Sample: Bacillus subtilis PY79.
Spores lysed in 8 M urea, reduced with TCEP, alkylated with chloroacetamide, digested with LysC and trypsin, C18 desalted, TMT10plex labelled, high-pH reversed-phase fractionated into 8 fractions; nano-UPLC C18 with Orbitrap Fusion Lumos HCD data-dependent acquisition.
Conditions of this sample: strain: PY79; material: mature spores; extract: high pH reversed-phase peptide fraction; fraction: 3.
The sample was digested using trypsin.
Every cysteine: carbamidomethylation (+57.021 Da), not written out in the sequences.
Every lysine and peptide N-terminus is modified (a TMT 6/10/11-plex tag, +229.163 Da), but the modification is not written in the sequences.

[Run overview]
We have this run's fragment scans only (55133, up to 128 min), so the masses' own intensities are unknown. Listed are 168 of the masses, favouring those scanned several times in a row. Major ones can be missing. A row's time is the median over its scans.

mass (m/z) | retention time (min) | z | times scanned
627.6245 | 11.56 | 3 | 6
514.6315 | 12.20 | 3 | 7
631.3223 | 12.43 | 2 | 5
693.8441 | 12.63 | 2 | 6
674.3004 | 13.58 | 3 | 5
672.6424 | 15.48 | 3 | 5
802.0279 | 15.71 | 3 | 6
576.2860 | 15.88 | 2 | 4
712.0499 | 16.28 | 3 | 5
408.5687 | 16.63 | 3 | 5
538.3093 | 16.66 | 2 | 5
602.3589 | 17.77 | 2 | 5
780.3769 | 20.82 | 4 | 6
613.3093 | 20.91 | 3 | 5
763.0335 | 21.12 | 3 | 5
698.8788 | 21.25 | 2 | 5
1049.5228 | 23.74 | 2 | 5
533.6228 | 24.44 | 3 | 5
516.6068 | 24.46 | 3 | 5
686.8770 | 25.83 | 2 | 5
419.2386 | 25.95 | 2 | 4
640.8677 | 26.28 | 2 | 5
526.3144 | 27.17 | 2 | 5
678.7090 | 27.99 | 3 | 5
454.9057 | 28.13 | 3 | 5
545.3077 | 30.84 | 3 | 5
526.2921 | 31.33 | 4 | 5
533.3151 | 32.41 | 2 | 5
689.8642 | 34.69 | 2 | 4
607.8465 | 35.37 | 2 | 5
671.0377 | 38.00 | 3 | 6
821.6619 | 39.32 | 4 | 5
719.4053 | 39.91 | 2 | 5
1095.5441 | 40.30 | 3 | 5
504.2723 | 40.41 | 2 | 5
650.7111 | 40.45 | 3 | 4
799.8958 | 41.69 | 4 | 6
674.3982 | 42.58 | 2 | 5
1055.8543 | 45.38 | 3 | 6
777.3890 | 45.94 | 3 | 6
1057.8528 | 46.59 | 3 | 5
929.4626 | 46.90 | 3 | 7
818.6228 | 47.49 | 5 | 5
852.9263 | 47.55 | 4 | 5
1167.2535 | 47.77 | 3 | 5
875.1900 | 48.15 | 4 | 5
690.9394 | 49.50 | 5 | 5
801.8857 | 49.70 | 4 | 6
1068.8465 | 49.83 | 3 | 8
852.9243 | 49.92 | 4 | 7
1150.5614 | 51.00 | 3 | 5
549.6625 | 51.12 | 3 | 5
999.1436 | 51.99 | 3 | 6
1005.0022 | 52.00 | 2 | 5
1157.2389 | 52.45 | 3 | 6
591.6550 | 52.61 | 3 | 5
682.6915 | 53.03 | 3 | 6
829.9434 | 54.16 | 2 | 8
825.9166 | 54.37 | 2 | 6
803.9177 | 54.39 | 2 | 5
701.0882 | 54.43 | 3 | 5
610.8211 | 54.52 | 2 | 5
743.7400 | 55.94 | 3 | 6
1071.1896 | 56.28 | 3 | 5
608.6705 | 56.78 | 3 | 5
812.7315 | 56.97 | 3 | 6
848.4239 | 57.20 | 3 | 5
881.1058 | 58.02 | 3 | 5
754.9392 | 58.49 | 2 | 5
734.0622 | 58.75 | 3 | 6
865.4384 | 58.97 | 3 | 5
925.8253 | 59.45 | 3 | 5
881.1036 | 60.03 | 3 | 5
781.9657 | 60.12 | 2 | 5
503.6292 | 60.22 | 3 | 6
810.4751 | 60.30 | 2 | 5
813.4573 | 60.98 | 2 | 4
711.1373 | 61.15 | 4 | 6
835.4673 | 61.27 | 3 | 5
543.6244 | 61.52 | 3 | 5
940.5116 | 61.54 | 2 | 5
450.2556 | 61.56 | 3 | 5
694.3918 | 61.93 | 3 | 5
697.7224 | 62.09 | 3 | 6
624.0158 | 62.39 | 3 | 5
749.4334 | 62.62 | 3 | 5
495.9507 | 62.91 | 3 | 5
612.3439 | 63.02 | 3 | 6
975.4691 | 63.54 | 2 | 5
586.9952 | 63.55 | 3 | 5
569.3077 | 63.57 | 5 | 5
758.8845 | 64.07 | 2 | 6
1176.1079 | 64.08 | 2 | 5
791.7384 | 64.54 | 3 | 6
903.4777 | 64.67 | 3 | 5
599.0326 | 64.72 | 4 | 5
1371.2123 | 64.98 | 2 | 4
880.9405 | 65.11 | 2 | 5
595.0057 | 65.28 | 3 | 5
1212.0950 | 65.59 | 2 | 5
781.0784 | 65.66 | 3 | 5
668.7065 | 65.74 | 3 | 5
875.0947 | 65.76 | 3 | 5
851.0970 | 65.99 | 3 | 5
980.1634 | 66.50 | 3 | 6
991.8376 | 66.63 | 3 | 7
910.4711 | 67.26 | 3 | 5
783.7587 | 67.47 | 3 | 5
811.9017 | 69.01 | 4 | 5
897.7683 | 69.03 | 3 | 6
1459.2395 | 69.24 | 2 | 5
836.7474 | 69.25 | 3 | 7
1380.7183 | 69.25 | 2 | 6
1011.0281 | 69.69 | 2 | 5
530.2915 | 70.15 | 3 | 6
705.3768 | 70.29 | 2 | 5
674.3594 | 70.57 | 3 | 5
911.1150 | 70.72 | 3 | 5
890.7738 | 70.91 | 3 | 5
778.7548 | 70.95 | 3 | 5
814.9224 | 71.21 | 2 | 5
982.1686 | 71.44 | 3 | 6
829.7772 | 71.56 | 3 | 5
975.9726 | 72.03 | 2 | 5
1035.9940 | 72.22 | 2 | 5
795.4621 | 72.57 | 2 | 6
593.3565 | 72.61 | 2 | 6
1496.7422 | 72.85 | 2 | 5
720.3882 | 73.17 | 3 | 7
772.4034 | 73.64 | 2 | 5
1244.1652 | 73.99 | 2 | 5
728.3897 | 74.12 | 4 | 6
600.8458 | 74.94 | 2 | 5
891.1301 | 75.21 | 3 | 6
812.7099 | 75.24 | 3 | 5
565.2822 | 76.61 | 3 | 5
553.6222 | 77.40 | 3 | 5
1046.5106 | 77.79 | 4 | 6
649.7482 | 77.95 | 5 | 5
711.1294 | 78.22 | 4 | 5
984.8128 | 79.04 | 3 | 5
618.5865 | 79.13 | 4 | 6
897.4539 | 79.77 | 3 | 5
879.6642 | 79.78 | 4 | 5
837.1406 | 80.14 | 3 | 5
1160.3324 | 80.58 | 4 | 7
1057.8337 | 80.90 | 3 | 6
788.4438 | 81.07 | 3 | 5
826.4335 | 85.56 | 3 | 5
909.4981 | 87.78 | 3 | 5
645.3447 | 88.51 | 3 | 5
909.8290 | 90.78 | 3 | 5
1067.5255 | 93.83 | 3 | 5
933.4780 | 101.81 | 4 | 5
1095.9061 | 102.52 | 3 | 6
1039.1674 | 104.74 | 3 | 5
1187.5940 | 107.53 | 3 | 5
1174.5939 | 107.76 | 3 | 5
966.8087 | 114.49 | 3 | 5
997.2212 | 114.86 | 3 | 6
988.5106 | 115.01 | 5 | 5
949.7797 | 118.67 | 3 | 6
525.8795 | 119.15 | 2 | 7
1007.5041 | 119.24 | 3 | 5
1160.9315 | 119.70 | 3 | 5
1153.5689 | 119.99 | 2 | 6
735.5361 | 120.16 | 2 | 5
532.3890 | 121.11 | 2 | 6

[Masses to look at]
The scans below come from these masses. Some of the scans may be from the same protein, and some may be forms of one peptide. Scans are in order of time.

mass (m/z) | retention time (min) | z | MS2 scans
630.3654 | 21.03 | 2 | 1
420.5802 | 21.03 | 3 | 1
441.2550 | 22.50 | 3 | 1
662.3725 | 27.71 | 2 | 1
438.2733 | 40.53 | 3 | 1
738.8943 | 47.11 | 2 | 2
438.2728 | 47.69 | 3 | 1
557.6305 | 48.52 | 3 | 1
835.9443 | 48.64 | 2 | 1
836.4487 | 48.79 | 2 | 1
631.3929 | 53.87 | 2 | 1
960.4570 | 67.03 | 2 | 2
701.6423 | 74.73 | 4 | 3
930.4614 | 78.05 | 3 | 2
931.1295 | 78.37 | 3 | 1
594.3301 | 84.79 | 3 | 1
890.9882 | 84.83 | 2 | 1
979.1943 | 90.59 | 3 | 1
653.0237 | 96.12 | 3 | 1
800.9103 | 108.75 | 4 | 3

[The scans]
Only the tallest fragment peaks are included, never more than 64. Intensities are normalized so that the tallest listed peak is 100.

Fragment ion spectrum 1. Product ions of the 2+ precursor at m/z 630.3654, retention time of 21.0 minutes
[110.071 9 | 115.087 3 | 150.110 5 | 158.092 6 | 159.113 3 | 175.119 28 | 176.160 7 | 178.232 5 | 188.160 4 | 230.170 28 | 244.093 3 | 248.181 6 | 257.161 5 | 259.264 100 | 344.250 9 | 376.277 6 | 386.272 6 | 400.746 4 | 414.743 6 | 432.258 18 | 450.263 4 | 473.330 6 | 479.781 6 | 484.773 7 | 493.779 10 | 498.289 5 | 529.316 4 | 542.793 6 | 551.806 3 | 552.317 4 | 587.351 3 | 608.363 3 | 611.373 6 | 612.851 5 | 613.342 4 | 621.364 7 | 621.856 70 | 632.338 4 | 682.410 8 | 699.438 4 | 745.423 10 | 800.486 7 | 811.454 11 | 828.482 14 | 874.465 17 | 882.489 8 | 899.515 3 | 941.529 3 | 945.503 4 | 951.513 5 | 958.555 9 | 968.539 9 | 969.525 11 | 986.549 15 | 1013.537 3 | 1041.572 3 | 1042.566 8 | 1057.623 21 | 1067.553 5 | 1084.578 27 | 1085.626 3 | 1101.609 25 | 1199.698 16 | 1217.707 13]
First choice: REIAEASVR, 0.99
Interpreted peaks: y1-17 at 158.092, y1 at 175.119, tag ion at 230.170, y2-17 at 257.161, b1 at 386.272, b5^2 at 414.743, y4 at 432.258, b6^2 at 450.263, b7-18^2 at 484.773, b7^2 at 493.779, b2-17 at 498.289, b3-17 at 611.373, parent-18^2 at 621.364, parent-17^2 at 621.856, y6 at 632.338, b4-17 at 682.410, b4 at 699.438, y7 at 745.423, a5 at 800.486, b5-17 at 811.454, b5 at 828.482, y8 at 874.465, b6-17 at 882.489, b6 at 899.515, a7 at 958.555, b7-18 at 968.539, b7-17 at 969.525, b7 at 986.549, a8 at 1057.623, b8 at 1085.626

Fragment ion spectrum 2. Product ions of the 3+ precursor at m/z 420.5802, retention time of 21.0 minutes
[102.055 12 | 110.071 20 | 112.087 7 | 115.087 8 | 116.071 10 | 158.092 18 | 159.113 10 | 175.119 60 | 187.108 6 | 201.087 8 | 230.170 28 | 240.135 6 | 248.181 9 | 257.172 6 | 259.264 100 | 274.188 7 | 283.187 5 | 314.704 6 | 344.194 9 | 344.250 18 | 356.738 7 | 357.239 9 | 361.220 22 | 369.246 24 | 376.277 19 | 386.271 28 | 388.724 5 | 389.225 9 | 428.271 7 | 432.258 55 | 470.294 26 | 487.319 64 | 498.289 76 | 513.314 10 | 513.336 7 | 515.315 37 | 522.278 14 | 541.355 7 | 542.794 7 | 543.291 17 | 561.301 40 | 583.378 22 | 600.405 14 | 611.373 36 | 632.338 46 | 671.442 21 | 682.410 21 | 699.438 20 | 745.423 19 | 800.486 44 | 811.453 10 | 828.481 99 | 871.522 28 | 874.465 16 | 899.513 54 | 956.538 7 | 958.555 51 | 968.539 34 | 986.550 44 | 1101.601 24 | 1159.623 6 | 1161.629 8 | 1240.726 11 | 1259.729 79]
The same neutral mass as scan 1, at another charge and at about the same time. Shared peaks include scan 1's b5, b6, b7, y1, y4, y6, y7 and y8.
First choice: REIAEASVR, 0.99
Interpreted peaks: E immonium at 102.055, R-17 immonium at 112.087, y1-17 at 158.092, internal-SV-28 at 159.113, y1 at 175.119, internal-SV at 187.108, internal-AE at 201.087, tag ion at 230.170, y2 at 274.188, b3^2 at 314.704, y3-17 at 344.194, y3 at 361.220, b1 at 386.271, y4 at 432.258, a2 at 487.319, b2-17 at 498.289, b2 at 515.315, y5-18 at 543.291, y5 at 561.301, a3 at 600.405, b3-17 at 611.373, y6 at 632.338, a4 at 671.442, b4-17 at 682.410, b4 at 699.438, y7 at 745.423, a5 at 800.486, b5-17 at 811.453, b5 at 828.481, a6 at 871.522, y8 at 874.465, b6 at 899.513, a7 at 958.555, b7-18 at 968.539, b7 at 986.550, parent at 1259.729

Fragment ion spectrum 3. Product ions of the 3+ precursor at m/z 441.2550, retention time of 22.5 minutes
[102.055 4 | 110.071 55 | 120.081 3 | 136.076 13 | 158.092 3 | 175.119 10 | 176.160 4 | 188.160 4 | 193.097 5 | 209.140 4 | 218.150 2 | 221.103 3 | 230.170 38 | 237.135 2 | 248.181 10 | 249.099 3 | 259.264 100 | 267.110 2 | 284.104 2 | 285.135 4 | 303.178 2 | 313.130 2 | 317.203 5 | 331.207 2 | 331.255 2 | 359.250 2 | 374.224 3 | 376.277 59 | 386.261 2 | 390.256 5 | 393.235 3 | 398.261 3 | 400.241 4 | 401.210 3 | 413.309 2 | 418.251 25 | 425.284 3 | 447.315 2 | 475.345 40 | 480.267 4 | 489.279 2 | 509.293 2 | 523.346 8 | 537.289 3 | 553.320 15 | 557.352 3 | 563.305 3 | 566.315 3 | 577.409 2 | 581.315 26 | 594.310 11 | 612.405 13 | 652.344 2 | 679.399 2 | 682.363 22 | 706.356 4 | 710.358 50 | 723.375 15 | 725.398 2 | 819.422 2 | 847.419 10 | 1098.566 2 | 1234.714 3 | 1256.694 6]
First choice: STYEHVK, 0.99
Interpreted peaks: E immonium at 102.055, H immonium at 110.071, Y immonium at 136.076, internal-HV-28 at 209.140, tag ion at 230.170, internal-HV at 237.135, internal-EH-18 at 249.099, internal-EH at 267.110, b1 at 317.203, y1-17 at 359.250, y1 at 376.277, a2 at 390.256, b2-18 at 400.241, b2 at 418.251, y2 at 475.345, a3 at 553.320, b3-18 at 563.305, b3 at 581.315, y3 at 612.405, a4 at 682.363, b4 at 710.358, a5 at 819.422, b5 at 847.419

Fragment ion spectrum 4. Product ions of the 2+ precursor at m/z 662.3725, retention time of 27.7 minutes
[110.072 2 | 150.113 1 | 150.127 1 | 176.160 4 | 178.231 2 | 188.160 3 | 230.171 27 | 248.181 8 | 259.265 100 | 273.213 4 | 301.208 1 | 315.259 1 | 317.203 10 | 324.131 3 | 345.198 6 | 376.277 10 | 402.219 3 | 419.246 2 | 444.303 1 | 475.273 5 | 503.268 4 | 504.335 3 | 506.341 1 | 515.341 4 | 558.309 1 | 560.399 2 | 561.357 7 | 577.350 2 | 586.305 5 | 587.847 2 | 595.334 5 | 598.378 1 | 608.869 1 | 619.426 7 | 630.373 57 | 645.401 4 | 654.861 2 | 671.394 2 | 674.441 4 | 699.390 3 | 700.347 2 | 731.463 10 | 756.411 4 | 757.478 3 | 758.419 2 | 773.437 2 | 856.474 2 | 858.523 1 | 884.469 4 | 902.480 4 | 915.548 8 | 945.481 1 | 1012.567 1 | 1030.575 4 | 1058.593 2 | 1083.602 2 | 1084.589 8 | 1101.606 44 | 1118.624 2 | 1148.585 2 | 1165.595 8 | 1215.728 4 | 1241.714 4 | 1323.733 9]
First choice: DGTM[Oxidation]LGQK, 0.90
Interpreted peaks: tag ion at 230.171, a1 at 317.203, b1 at 345.198, y1 at 376.277, b2 at 402.219, a3 at 475.273, b3 at 503.268, y2 at 504.335, y3 at 561.357, b4-64 at 586.305, parent-64^2 at 630.373, y4 at 674.441, b5-64 at 699.390, b6-64 at 756.411, y5-64 at 757.478, y6-64 at 858.523, b7-64 at 884.469, y7-64 at 915.548, parent at 1323.733

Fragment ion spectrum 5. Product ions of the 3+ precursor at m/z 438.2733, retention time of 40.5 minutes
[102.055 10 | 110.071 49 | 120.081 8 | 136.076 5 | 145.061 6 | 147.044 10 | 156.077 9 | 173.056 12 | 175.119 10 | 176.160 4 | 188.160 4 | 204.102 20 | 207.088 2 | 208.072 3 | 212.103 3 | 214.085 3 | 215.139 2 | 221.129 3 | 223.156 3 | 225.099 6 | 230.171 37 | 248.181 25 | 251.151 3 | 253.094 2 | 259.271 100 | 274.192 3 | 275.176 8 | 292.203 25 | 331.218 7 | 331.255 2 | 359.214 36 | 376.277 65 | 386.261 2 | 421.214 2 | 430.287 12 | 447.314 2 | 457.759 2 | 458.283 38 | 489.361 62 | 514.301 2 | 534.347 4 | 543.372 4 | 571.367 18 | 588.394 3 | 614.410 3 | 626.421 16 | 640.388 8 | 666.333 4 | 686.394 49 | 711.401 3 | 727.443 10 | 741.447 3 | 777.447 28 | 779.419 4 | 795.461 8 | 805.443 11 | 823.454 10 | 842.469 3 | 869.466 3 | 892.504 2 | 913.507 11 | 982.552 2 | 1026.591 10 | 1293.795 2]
First choice: EVLDHLK via the M+1 peak, 0.99
Interpreted peaks: E immonium at 102.055, H immonium at 110.071, internal-HL-28 at 223.156, internal-DH-28 at 225.099, tag ion at 230.171, internal-HL at 251.151, internal-DH at 253.094, a1 at 331.218, b1 at 359.214, y1 at 376.277, a2 at 430.287, b2 at 458.283, y2 at 489.361, a3 at 543.372, b3 at 571.367, y3 at 626.421, b4 at 686.394, y4 at 741.447, a5 at 795.461, b5-18 at 805.443, b5 at 823.454

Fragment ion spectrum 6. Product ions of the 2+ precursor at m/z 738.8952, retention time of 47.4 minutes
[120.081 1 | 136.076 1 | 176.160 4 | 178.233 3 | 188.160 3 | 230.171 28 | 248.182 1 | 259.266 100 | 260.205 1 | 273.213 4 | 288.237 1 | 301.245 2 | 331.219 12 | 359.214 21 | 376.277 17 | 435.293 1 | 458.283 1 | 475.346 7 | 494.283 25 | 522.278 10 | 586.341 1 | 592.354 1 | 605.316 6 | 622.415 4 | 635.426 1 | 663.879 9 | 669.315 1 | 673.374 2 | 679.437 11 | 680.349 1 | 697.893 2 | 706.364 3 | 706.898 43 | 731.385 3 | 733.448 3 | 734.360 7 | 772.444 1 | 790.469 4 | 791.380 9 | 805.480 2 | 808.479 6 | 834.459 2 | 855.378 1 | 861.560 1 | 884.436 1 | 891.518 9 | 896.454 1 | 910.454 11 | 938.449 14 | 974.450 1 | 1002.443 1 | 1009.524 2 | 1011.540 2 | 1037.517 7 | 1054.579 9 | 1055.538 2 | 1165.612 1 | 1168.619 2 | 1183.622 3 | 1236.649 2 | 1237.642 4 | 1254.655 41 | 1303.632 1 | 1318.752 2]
First choice: EYM[Oxidation]EGFVK, 0.99
Interpreted peaks: F immonium at 120.081, Y immonium at 136.076, tag ion at 230.171, a1 at 331.219, b1 at 359.214, y1 at 376.277, y2 at 475.346, a2 at 494.283, b2 at 522.278, b3-64 at 605.316, y3 at 622.415, b3 at 669.315, y4 at 679.437, parent-64^2 at 706.898, b4-64 at 734.360, y5-18 at 790.469, b5-64 at 791.380, y5 at 808.479, b5 at 855.378, y6-64 at 891.518, b6-64 at 938.449, a6 at 974.450, b6 at 1002.443, b7-64 at 1037.517, y7-64 at 1054.579
Probably co-isolated: EVQSVISEK [z=2] - b2 at 458.283, b3 at 586.341, y3 at 592.354, b4 at 673.374, b5 at 772.444

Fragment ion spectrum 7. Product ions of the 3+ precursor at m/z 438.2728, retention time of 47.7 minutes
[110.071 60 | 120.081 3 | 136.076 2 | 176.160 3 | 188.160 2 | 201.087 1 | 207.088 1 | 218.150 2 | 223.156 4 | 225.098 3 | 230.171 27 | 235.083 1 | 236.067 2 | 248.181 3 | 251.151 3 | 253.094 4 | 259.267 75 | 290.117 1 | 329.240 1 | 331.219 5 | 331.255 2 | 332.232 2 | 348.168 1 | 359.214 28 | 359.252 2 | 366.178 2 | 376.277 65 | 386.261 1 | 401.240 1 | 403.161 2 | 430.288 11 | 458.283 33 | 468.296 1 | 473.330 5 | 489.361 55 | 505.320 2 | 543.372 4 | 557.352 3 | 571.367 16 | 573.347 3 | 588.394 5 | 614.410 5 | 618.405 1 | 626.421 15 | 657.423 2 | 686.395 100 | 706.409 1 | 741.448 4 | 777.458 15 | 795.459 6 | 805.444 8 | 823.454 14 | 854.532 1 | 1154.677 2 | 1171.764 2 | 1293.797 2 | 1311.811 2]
First choice: EVLDHLK via the M+1 peak, 0.99
Interpreted peaks: H immonium at 110.071, internal-HL-28 at 223.156, internal-DH-28 at 225.098, tag ion at 230.171, internal-HL at 251.151, internal-DH at 253.094, a1 at 331.219, b1 at 359.214, y1-17 at 359.252, internal-LDH at 366.178, y1 at 376.277, a2 at 430.288, b2 at 458.283, y6-18^2 at 468.296, y2 at 489.361, a3 at 543.372, b3 at 571.367, y3 at 626.421, b4 at 686.395, y4 at 741.448, a5 at 795.459, b5-18 at 805.444, b5 at 823.454, y5 at 854.532, parent at 1311.811

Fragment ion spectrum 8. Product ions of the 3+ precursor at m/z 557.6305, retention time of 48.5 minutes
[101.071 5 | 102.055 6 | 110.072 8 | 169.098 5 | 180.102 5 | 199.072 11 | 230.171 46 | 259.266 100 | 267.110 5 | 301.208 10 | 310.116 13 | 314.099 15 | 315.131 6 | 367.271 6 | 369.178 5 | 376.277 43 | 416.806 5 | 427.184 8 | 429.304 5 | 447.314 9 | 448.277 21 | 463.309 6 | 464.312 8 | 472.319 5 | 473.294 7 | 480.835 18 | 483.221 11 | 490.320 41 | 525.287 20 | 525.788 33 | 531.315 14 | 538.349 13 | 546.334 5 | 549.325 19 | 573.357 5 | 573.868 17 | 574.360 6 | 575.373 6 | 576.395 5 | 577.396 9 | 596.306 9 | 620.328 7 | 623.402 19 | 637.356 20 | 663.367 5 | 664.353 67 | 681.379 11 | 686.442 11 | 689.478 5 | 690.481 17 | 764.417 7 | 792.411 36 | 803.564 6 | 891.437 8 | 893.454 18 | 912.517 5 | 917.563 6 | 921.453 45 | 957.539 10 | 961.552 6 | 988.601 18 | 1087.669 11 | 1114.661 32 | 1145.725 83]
First choice: AFTDQELM[Oxidation]NK, 0.99
Interpreted peaks: Q immonium at 101.071, E immonium at 102.055, tag ion at 230.171, b1 at 301.208, y1 at 376.277, b2 at 448.277, y2-17 at 473.294, y2 at 490.320, b3-18 at 531.315, b3 at 549.325, y3-64 at 573.357, y3-17 at 620.328, y3 at 637.356, b4 at 664.353, y4-64 at 686.442, a5 at 764.417, b5 at 792.411, a6 at 893.454, b6 at 921.453

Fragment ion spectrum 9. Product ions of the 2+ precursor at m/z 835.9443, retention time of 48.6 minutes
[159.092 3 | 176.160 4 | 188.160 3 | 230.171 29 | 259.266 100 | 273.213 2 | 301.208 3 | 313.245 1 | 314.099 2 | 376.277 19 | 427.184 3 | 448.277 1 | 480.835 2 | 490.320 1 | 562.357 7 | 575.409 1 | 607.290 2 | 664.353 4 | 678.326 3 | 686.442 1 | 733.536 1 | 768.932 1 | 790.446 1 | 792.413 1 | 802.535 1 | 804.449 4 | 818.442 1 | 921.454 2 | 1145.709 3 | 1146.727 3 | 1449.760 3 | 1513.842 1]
Same neutral mass as scan 8, in a different charge state and at about the same time. Shared peaks include that scan's b1, b2, b4, b5, b6, y1 and y2.
First choice: AFTDQELM[Oxidation]NK, 0.99
Interpreted peaks: tag ion at 230.171, a1 at 273.213, b1 at 301.208, y1 at 376.277, b2 at 448.277, y2 at 490.320, b4 at 664.353, y4-64 at 686.442, b5 at 792.413, b6 at 921.454

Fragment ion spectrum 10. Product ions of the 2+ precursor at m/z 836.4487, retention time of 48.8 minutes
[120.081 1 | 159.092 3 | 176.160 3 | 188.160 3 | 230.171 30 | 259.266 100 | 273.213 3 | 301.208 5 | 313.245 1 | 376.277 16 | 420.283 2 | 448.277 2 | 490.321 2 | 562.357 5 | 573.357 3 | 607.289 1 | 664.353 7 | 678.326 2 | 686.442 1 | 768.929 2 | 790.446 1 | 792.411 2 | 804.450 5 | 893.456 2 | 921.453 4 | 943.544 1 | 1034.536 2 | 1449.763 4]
First choice: AFTDQELM[Oxidation]NK via the M+1 peak, 0.99
Interpreted peaks: F immonium at 120.081, tag ion at 230.171, a1 at 273.213, b1 at 301.208, y1 at 376.277, a2 at 420.283, b2 at 448.277, y2 at 490.321, y3-64 at 573.357, b4 at 664.353, y4-64 at 686.442, b5 at 792.411, a6 at 893.456, b6 at 921.453, y6-64 at 943.544, b7 at 1034.536

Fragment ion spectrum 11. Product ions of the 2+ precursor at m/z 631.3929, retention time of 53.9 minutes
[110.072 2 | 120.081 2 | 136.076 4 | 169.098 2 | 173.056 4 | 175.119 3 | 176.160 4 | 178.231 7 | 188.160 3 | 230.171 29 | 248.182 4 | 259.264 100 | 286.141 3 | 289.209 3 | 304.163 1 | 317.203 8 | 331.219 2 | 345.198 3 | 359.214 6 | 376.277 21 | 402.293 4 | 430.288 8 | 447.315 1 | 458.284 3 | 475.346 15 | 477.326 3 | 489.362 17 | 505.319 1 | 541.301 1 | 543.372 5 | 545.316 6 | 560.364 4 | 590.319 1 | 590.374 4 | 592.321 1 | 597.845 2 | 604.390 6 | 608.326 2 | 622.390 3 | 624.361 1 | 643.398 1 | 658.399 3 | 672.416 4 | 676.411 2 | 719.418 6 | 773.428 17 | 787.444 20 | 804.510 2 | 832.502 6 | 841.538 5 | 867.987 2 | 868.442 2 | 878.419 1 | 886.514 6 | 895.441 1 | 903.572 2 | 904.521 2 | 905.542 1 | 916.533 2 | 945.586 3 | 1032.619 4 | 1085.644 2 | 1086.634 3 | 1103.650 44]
First choice: SIIEDVK, 0.99
Interpreted peaks: tag ion at 230.171, a1 at 289.209, b1 at 317.203, y1 at 376.277, a2 at 402.293, b2 at 430.288, y2 at 475.346, b3 at 543.372, y3 at 590.374, parent-18^2 at 622.390, b4 at 672.416, y4 at 719.418, b5 at 787.444, y5 at 832.502, b6 at 886.514, y6 at 945.586

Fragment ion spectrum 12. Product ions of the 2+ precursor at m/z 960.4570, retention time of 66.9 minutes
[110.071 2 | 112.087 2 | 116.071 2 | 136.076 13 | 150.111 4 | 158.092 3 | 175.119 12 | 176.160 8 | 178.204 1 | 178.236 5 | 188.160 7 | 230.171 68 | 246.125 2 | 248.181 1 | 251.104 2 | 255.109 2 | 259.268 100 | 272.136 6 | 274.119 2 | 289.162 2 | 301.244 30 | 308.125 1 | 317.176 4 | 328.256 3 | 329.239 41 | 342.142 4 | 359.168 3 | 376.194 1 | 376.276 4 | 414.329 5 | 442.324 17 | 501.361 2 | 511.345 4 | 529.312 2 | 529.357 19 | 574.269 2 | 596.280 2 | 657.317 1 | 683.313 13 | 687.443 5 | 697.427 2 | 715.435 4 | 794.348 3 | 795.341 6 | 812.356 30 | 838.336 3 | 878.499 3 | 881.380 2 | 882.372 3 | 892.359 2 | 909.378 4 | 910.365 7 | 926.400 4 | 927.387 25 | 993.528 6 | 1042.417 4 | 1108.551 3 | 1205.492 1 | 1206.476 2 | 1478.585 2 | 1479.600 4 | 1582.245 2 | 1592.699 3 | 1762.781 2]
First choice: no peptide assigned
Several fragments fit a peptide of similar m/z: VISWYDNESGYSNR [z=2] - y1 at 175.119, y2 at 289.162, y3 at 376.194, b2 at 442.324, b3 at 529.357, y5 at 596.280, y6 at 683.313, b4 at 715.435, y7 at 812.356, b5 at 878.499, y8 at 926.400, b6 at 993.528

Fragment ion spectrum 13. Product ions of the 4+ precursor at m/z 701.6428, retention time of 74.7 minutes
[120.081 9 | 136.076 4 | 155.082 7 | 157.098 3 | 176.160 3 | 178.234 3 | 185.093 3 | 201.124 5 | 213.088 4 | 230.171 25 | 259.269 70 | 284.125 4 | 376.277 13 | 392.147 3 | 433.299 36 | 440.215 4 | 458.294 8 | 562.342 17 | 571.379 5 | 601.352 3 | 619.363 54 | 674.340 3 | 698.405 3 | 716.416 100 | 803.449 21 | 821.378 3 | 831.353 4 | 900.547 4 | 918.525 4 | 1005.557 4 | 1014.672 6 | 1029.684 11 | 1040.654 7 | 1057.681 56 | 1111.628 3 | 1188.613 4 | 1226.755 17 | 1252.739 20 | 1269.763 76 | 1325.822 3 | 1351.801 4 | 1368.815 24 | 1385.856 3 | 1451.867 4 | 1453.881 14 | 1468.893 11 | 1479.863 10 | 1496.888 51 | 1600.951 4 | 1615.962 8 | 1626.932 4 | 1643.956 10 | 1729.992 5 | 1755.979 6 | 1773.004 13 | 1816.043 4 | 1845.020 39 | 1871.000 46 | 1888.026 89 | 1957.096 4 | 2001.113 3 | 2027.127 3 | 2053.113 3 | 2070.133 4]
First choice: no reliable match

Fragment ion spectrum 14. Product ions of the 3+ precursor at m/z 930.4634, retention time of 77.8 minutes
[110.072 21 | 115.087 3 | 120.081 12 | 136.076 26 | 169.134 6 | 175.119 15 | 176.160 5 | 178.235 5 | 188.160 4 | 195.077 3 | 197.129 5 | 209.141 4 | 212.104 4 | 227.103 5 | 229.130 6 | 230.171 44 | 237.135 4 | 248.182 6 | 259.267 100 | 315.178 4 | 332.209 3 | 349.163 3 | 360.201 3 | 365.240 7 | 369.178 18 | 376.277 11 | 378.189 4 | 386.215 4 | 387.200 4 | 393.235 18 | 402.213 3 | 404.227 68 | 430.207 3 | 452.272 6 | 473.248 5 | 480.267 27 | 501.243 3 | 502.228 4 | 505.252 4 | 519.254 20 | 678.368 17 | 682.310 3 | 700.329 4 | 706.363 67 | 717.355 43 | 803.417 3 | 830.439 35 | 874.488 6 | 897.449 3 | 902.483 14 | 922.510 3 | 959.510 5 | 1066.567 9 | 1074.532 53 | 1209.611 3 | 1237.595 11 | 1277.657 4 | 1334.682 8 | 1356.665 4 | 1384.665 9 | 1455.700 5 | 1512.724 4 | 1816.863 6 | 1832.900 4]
First choice: YSPEPVGDYFAGPNHVLPTN[Deamidated]GTAR, 0.99
Interpreted peaks: H immonium at 110.072, F immonium at 120.081, Y immonium at 136.076, internal-PV-28 at 169.134, y1 at 175.119, internal-PV at 197.129, internal-HV-28 at 209.141, internal-PN at 212.104, internal-PE at 227.103, y2-17 at 229.130, tag ion at 230.171, internal-HV at 237.135, internal-PNH at 349.163, a1 at 365.240, internal-PVGD at 369.178, y4-18 at 386.215, y4-17 at 387.200, b1 at 393.235, y4 at 404.227, a2 at 452.272, b2 at 480.267, y5-18 at 501.243, y5-17 at 502.228, y5 at 519.254, a4 at 678.368, y7-17 at 700.329, b4 at 706.363, y7 at 717.355, b5 at 803.417, y8 at 830.439, a6 at 874.488, b6 at 902.483, b7 at 959.510, y10 at 1066.567, b8 at 1074.532, b9 at 1237.595, y12 at 1277.657, y13 at 1334.682, a10 at 1356.665, b10 at 1384.665, b11 at 1455.700, b12 at 1512.724

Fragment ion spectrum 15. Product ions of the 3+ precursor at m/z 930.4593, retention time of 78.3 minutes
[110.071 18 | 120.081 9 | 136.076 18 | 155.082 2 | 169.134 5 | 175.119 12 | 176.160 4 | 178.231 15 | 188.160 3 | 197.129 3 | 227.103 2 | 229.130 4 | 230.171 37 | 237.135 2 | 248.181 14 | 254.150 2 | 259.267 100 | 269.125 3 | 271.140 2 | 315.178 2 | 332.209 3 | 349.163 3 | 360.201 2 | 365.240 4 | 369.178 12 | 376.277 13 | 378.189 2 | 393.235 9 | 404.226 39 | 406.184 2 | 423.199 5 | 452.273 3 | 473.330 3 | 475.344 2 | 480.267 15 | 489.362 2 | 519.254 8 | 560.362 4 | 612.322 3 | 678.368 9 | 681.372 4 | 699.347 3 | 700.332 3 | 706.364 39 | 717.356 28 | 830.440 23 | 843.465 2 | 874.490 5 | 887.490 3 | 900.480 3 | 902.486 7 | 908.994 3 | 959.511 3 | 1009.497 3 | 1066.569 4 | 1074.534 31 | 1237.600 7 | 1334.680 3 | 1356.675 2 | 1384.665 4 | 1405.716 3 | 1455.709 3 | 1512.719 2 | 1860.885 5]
Same precursor as scan 14. Shared peaks include that scan's b12, y1, y4, y5, y7, y8, y10 and y13.
First choice: YSPEPVGDYFAGPNHVLPTN[Deamidated]GTAR, 0.99
Interpreted peaks: H immonium at 110.071, F immonium at 120.081, Y immonium at 136.076, internal-GP at 155.082, internal-PV-28 at 169.134, y1 at 175.119, internal-PV at 197.129, internal-PE at 227.103, y2-17 at 229.130, tag ion at 230.171, internal-HV at 237.135, internal-PVG at 254.150, internal-GPN at 269.125, internal-PNH at 349.163, a1 at 365.240, internal-PVGD at 369.178, b1 at 393.235, y4 at 404.226, internal-GPNH at 406.184, a2 at 452.273, b2 at 480.267, y5 at 519.254, a4 at 678.368, y7-18 at 699.347, y7-17 at 700.332, b4 at 706.364, y7 at 717.356, y8 at 830.440, a6 at 874.490, b6 at 902.486, b7 at 959.511, y10 at 1066.569, b8 at 1074.534, b9 at 1237.600, y13 at 1334.680, a10 at 1356.675, b10 at 1384.665, y14 at 1405.716, b11 at 1455.709, b12 at 1512.719, b15 at 1860.885

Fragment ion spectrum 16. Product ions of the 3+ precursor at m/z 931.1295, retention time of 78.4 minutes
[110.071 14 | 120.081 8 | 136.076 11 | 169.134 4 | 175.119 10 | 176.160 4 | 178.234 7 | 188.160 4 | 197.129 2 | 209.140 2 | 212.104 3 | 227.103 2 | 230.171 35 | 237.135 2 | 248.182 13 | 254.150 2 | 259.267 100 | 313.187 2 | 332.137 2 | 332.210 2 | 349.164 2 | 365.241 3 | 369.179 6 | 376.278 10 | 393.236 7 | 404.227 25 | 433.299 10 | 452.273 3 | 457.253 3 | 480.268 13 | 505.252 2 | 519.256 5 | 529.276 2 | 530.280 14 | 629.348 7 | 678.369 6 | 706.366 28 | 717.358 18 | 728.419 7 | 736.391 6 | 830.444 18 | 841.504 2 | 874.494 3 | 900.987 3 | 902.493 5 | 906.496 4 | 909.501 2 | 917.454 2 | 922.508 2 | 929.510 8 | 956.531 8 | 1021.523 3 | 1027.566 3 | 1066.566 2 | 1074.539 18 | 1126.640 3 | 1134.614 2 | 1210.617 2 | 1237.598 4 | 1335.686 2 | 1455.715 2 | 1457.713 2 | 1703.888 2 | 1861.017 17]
First choice: YSPEPVGDYFAGPNHVLPTN[Deamidated]GTAR via the M+2 peak, 0.80
Interpreted peaks: H immonium at 110.071, F immonium at 120.081, Y immonium at 136.076, y1 at 175.119, tag ion at 230.171, internal-PVG at 254.150, internal-PNH at 349.164, a1 at 365.241, internal-PVGD at 369.179, b1 at 393.236, y4 at 404.227, a2 at 452.273, b2 at 480.268, y5 at 519.256, a4 at 678.369, b4 at 706.366, y7 at 717.358, y8 at 830.444, a6 at 874.494, b6 at 902.493, y9 at 929.510, y10 at 1066.566, b8 at 1074.539, b9 at 1237.598, b11 at 1455.715

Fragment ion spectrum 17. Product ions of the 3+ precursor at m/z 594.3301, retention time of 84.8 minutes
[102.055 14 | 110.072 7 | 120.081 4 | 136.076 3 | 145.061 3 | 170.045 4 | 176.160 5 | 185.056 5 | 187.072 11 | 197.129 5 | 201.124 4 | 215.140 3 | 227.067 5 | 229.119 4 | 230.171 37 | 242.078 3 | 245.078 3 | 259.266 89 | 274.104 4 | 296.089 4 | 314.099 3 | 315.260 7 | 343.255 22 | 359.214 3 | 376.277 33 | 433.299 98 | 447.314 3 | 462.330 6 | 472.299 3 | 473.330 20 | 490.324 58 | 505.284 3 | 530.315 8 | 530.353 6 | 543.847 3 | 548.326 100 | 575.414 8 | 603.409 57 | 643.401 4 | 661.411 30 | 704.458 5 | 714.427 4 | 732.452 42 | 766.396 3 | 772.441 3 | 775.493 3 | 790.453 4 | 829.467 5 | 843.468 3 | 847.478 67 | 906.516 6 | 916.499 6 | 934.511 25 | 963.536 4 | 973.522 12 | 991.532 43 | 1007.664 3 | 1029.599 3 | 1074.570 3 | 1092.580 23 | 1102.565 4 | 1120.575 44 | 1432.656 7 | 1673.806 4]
First choice: LFIEDSGELN[Deamidated]GK, 0.99
Interpreted peaks: E immonium at 102.055, F immonium at 120.081, internal-SG at 145.061, internal-GE at 187.072, internal-LN[Deamidated]-28 at 201.124, internal-ED-18 at 227.067, internal-LN[Deamidated] at 229.119, tag ion at 230.171, internal-ED at 245.078, internal-SGE at 274.104, a1 at 315.260, b1 at 343.255, y1 at 376.277, y2 at 433.299, a2 at 462.330, b2 at 490.324, y3-18 at 530.315, y3 at 548.326, a3 at 575.414, b3 at 603.409, y4-18 at 643.401, y4 at 661.411, a4 at 704.458, b4 at 732.452, y5-18 at 772.441, y5 at 790.453, b5-18 at 829.467, b5 at 847.478, a6 at 906.516, b6-18 at 916.499, b6 at 934.511, a7 at 963.536, b7-18 at 973.522, b7 at 991.532, a8 at 1092.580, b8-18 at 1102.565, b8 at 1120.575

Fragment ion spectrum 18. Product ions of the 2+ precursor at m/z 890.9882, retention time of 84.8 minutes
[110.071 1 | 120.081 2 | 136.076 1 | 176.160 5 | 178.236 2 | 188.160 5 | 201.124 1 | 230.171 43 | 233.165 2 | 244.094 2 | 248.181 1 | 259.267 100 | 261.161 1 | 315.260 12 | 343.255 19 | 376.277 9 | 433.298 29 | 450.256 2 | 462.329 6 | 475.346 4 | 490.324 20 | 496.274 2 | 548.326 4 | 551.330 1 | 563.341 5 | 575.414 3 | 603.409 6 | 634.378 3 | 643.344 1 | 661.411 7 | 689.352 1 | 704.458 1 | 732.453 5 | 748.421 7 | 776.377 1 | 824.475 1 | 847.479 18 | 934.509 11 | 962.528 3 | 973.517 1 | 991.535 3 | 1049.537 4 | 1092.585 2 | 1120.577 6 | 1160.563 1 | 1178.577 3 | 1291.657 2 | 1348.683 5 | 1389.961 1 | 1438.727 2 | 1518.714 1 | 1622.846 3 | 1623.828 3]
The same neutral mass as scan 17, in a different charge state and at about the same time. Recurring here: that scan's b5, b6, b7, b8, y1, y2, y3 and y4.
First choice: LFIEDSGELN[Deamidated]GK, 0.99
Interpreted peaks: F immonium at 120.081, tag ion at 230.171, internal-FI-28 at 233.165, internal-FI at 261.161, a1 at 315.260, b1 at 343.255, y1 at 376.277, y2 at 433.298, a2 at 462.329, b2 at 490.324, y3 at 548.326, a3 at 575.414, b3 at 603.409, y4 at 661.411, a4 at 704.458, b4 at 732.453, b5 at 847.479, b6 at 934.509, b7-18 at 973.517, b7 at 991.535, y8 at 1049.537, a8 at 1092.585, b8 at 1120.577, y9-18 at 1160.563, y9 at 1178.577, y10 at 1291.657, b10 at 1348.683, y11 at 1438.727

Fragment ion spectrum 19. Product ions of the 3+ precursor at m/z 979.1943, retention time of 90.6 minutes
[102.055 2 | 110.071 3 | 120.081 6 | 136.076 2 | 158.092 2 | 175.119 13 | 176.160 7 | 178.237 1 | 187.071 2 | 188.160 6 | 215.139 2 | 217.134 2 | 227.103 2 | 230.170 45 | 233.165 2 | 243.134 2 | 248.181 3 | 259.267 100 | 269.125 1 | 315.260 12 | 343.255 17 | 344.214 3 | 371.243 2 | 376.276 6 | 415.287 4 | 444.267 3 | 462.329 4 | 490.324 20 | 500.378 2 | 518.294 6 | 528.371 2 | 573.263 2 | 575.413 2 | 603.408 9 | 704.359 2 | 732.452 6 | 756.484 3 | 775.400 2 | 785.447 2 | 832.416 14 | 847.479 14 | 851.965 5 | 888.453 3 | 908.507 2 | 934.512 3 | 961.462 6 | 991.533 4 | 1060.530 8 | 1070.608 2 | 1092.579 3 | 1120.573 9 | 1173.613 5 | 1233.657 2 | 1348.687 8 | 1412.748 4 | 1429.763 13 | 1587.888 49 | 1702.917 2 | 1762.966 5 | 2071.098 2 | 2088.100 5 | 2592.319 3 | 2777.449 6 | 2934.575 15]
Relative to scan 17, this peptide measures about 1154.59 Da heavier. The peaks in common include that scan's b1, b2, b3, b4, b5, b6, b7 and b8. Shifted by that mass: that scan's y2 to 1587.888 (y13 here), y3 to 1702.917 (y14 here).
First choice: LFIEDSGELN[Deamidated]GKIVEGAGETLER, 0.99
Interpreted peaks: E immonium at 102.055, F immonium at 120.081, y1-17 at 158.092, y1 at 175.119, internal-GE at 187.071, internal-TL at 215.139, tag ion at 230.170, internal-IE at 243.134, a1 at 315.260, b1 at 343.255, internal-GK at 415.287, a2 at 462.329, b2 at 490.324, y4 at 518.294, internal-GKI at 528.371, a3 at 575.413, b3 at 603.408, y6 at 704.359, b4 at 732.452, y7 at 775.400, y13-18^2 at 785.447, y8 at 832.416, b5 at 847.479, y14^2 at 851.965, y15^2 at 908.507, b6 at 934.512, y9 at 961.462, b7 at 991.533, y10 at 1060.530, a8 at 1092.579, b8 at 1120.573, y11 at 1173.613, b9 at 1233.657, b10 at 1348.687, y13 at 1587.888, y14 at 1702.917, b12 at 1762.966, y18-18 at 2071.098

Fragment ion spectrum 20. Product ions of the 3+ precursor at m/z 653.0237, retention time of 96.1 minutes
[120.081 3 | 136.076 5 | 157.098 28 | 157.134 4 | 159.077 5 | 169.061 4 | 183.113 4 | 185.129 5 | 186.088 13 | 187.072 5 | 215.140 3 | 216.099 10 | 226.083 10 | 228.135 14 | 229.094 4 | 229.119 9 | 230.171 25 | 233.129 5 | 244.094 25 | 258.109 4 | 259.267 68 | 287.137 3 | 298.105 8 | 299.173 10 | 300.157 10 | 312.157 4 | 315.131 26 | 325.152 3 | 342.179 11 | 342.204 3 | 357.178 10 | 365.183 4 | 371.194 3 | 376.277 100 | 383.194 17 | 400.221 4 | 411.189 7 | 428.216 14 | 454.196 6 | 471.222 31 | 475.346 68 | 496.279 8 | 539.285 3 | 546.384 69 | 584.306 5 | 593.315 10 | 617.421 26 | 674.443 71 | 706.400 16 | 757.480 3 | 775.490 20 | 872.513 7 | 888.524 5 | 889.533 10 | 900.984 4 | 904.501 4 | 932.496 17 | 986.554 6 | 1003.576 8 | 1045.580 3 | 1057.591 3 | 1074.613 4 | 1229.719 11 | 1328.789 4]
First choice: unassigned

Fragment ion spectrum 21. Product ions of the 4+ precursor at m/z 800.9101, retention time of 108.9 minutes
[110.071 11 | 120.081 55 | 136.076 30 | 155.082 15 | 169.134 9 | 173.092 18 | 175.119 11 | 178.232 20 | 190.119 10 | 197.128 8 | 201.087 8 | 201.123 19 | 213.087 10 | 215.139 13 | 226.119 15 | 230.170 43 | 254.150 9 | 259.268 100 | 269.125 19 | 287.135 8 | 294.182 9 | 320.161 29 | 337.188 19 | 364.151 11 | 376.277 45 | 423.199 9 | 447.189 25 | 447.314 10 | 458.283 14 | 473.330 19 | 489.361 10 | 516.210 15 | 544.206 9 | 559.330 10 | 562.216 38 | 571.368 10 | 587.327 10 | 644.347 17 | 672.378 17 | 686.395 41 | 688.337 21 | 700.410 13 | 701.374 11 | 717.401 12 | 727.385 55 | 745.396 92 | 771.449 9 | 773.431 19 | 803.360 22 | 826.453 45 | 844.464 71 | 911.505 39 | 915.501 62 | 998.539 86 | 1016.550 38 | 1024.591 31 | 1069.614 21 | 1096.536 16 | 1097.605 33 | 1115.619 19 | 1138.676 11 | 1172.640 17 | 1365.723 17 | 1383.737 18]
First choice: not identified

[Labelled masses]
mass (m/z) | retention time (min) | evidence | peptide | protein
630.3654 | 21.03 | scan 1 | REIAEASVR | hisD
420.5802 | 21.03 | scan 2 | REIAEASVR | hisD
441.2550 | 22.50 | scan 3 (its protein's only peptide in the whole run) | STYEHVK | ywjB (rests on one peptide)
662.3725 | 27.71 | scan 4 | DGTM[Oxidation]LGQK | hisD
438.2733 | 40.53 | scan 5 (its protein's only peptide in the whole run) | EVLDHLK via the M+1 peak | yuaE (rests on one peptide)
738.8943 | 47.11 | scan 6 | EYM[Oxidation]EGFVK | leuS
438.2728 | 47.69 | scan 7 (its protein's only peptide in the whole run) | EVLDHLK via the M+1 peak | yuaE (rests on one peptide)
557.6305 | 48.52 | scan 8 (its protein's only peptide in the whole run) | AFTDQELM[Oxidation]NK | ytcC (rests on one peptide)
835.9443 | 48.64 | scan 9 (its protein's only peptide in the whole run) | AFTDQELM[Oxidation]NK | ytcC (rests on one peptide)
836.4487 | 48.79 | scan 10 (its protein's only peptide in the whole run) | AFTDQELM[Oxidation]NK via the M+1 peak | ytcC (rests on one peptide)
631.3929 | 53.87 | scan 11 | SIIEDVK | hisD
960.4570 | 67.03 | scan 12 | unknown | -
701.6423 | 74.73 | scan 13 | unknown | -
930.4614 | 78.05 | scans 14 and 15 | YSPEPVGDYFAGPNHVLPTN[Deamidated]GTAR | hisD
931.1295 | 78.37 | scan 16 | YSPEPVGDYFAGPNHVLPTN[Deamidated]GTAR via the M+2 peak (uncertain) | hisD, if the peptide is right
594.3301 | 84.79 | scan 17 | LFIEDSGELN[Deamidated]GK | leuS
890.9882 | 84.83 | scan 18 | LFIEDSGELN[Deamidated]GK | leuS
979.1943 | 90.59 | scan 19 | LFIEDSGELN[Deamidated]GKIVEGAGETLER | leuS
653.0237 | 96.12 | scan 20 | unknown | -
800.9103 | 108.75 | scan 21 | unknown | -

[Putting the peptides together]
- Scans 1, 2, 4, 11, 14 and 15: 4 peptides of Histidinol dehydrogenase (hisD, O34651). These scans cover residues 31-37, 106-113, 289-297 and 348-371 of its 427 residues. Scan 16 may belong here too.
- Scans 6, 17, 18 and 19: 3 peptides of Leucine--tRNA ligase (leuS, P36430). These scans cover residues 633-655 and 696-703 of its 804 residues.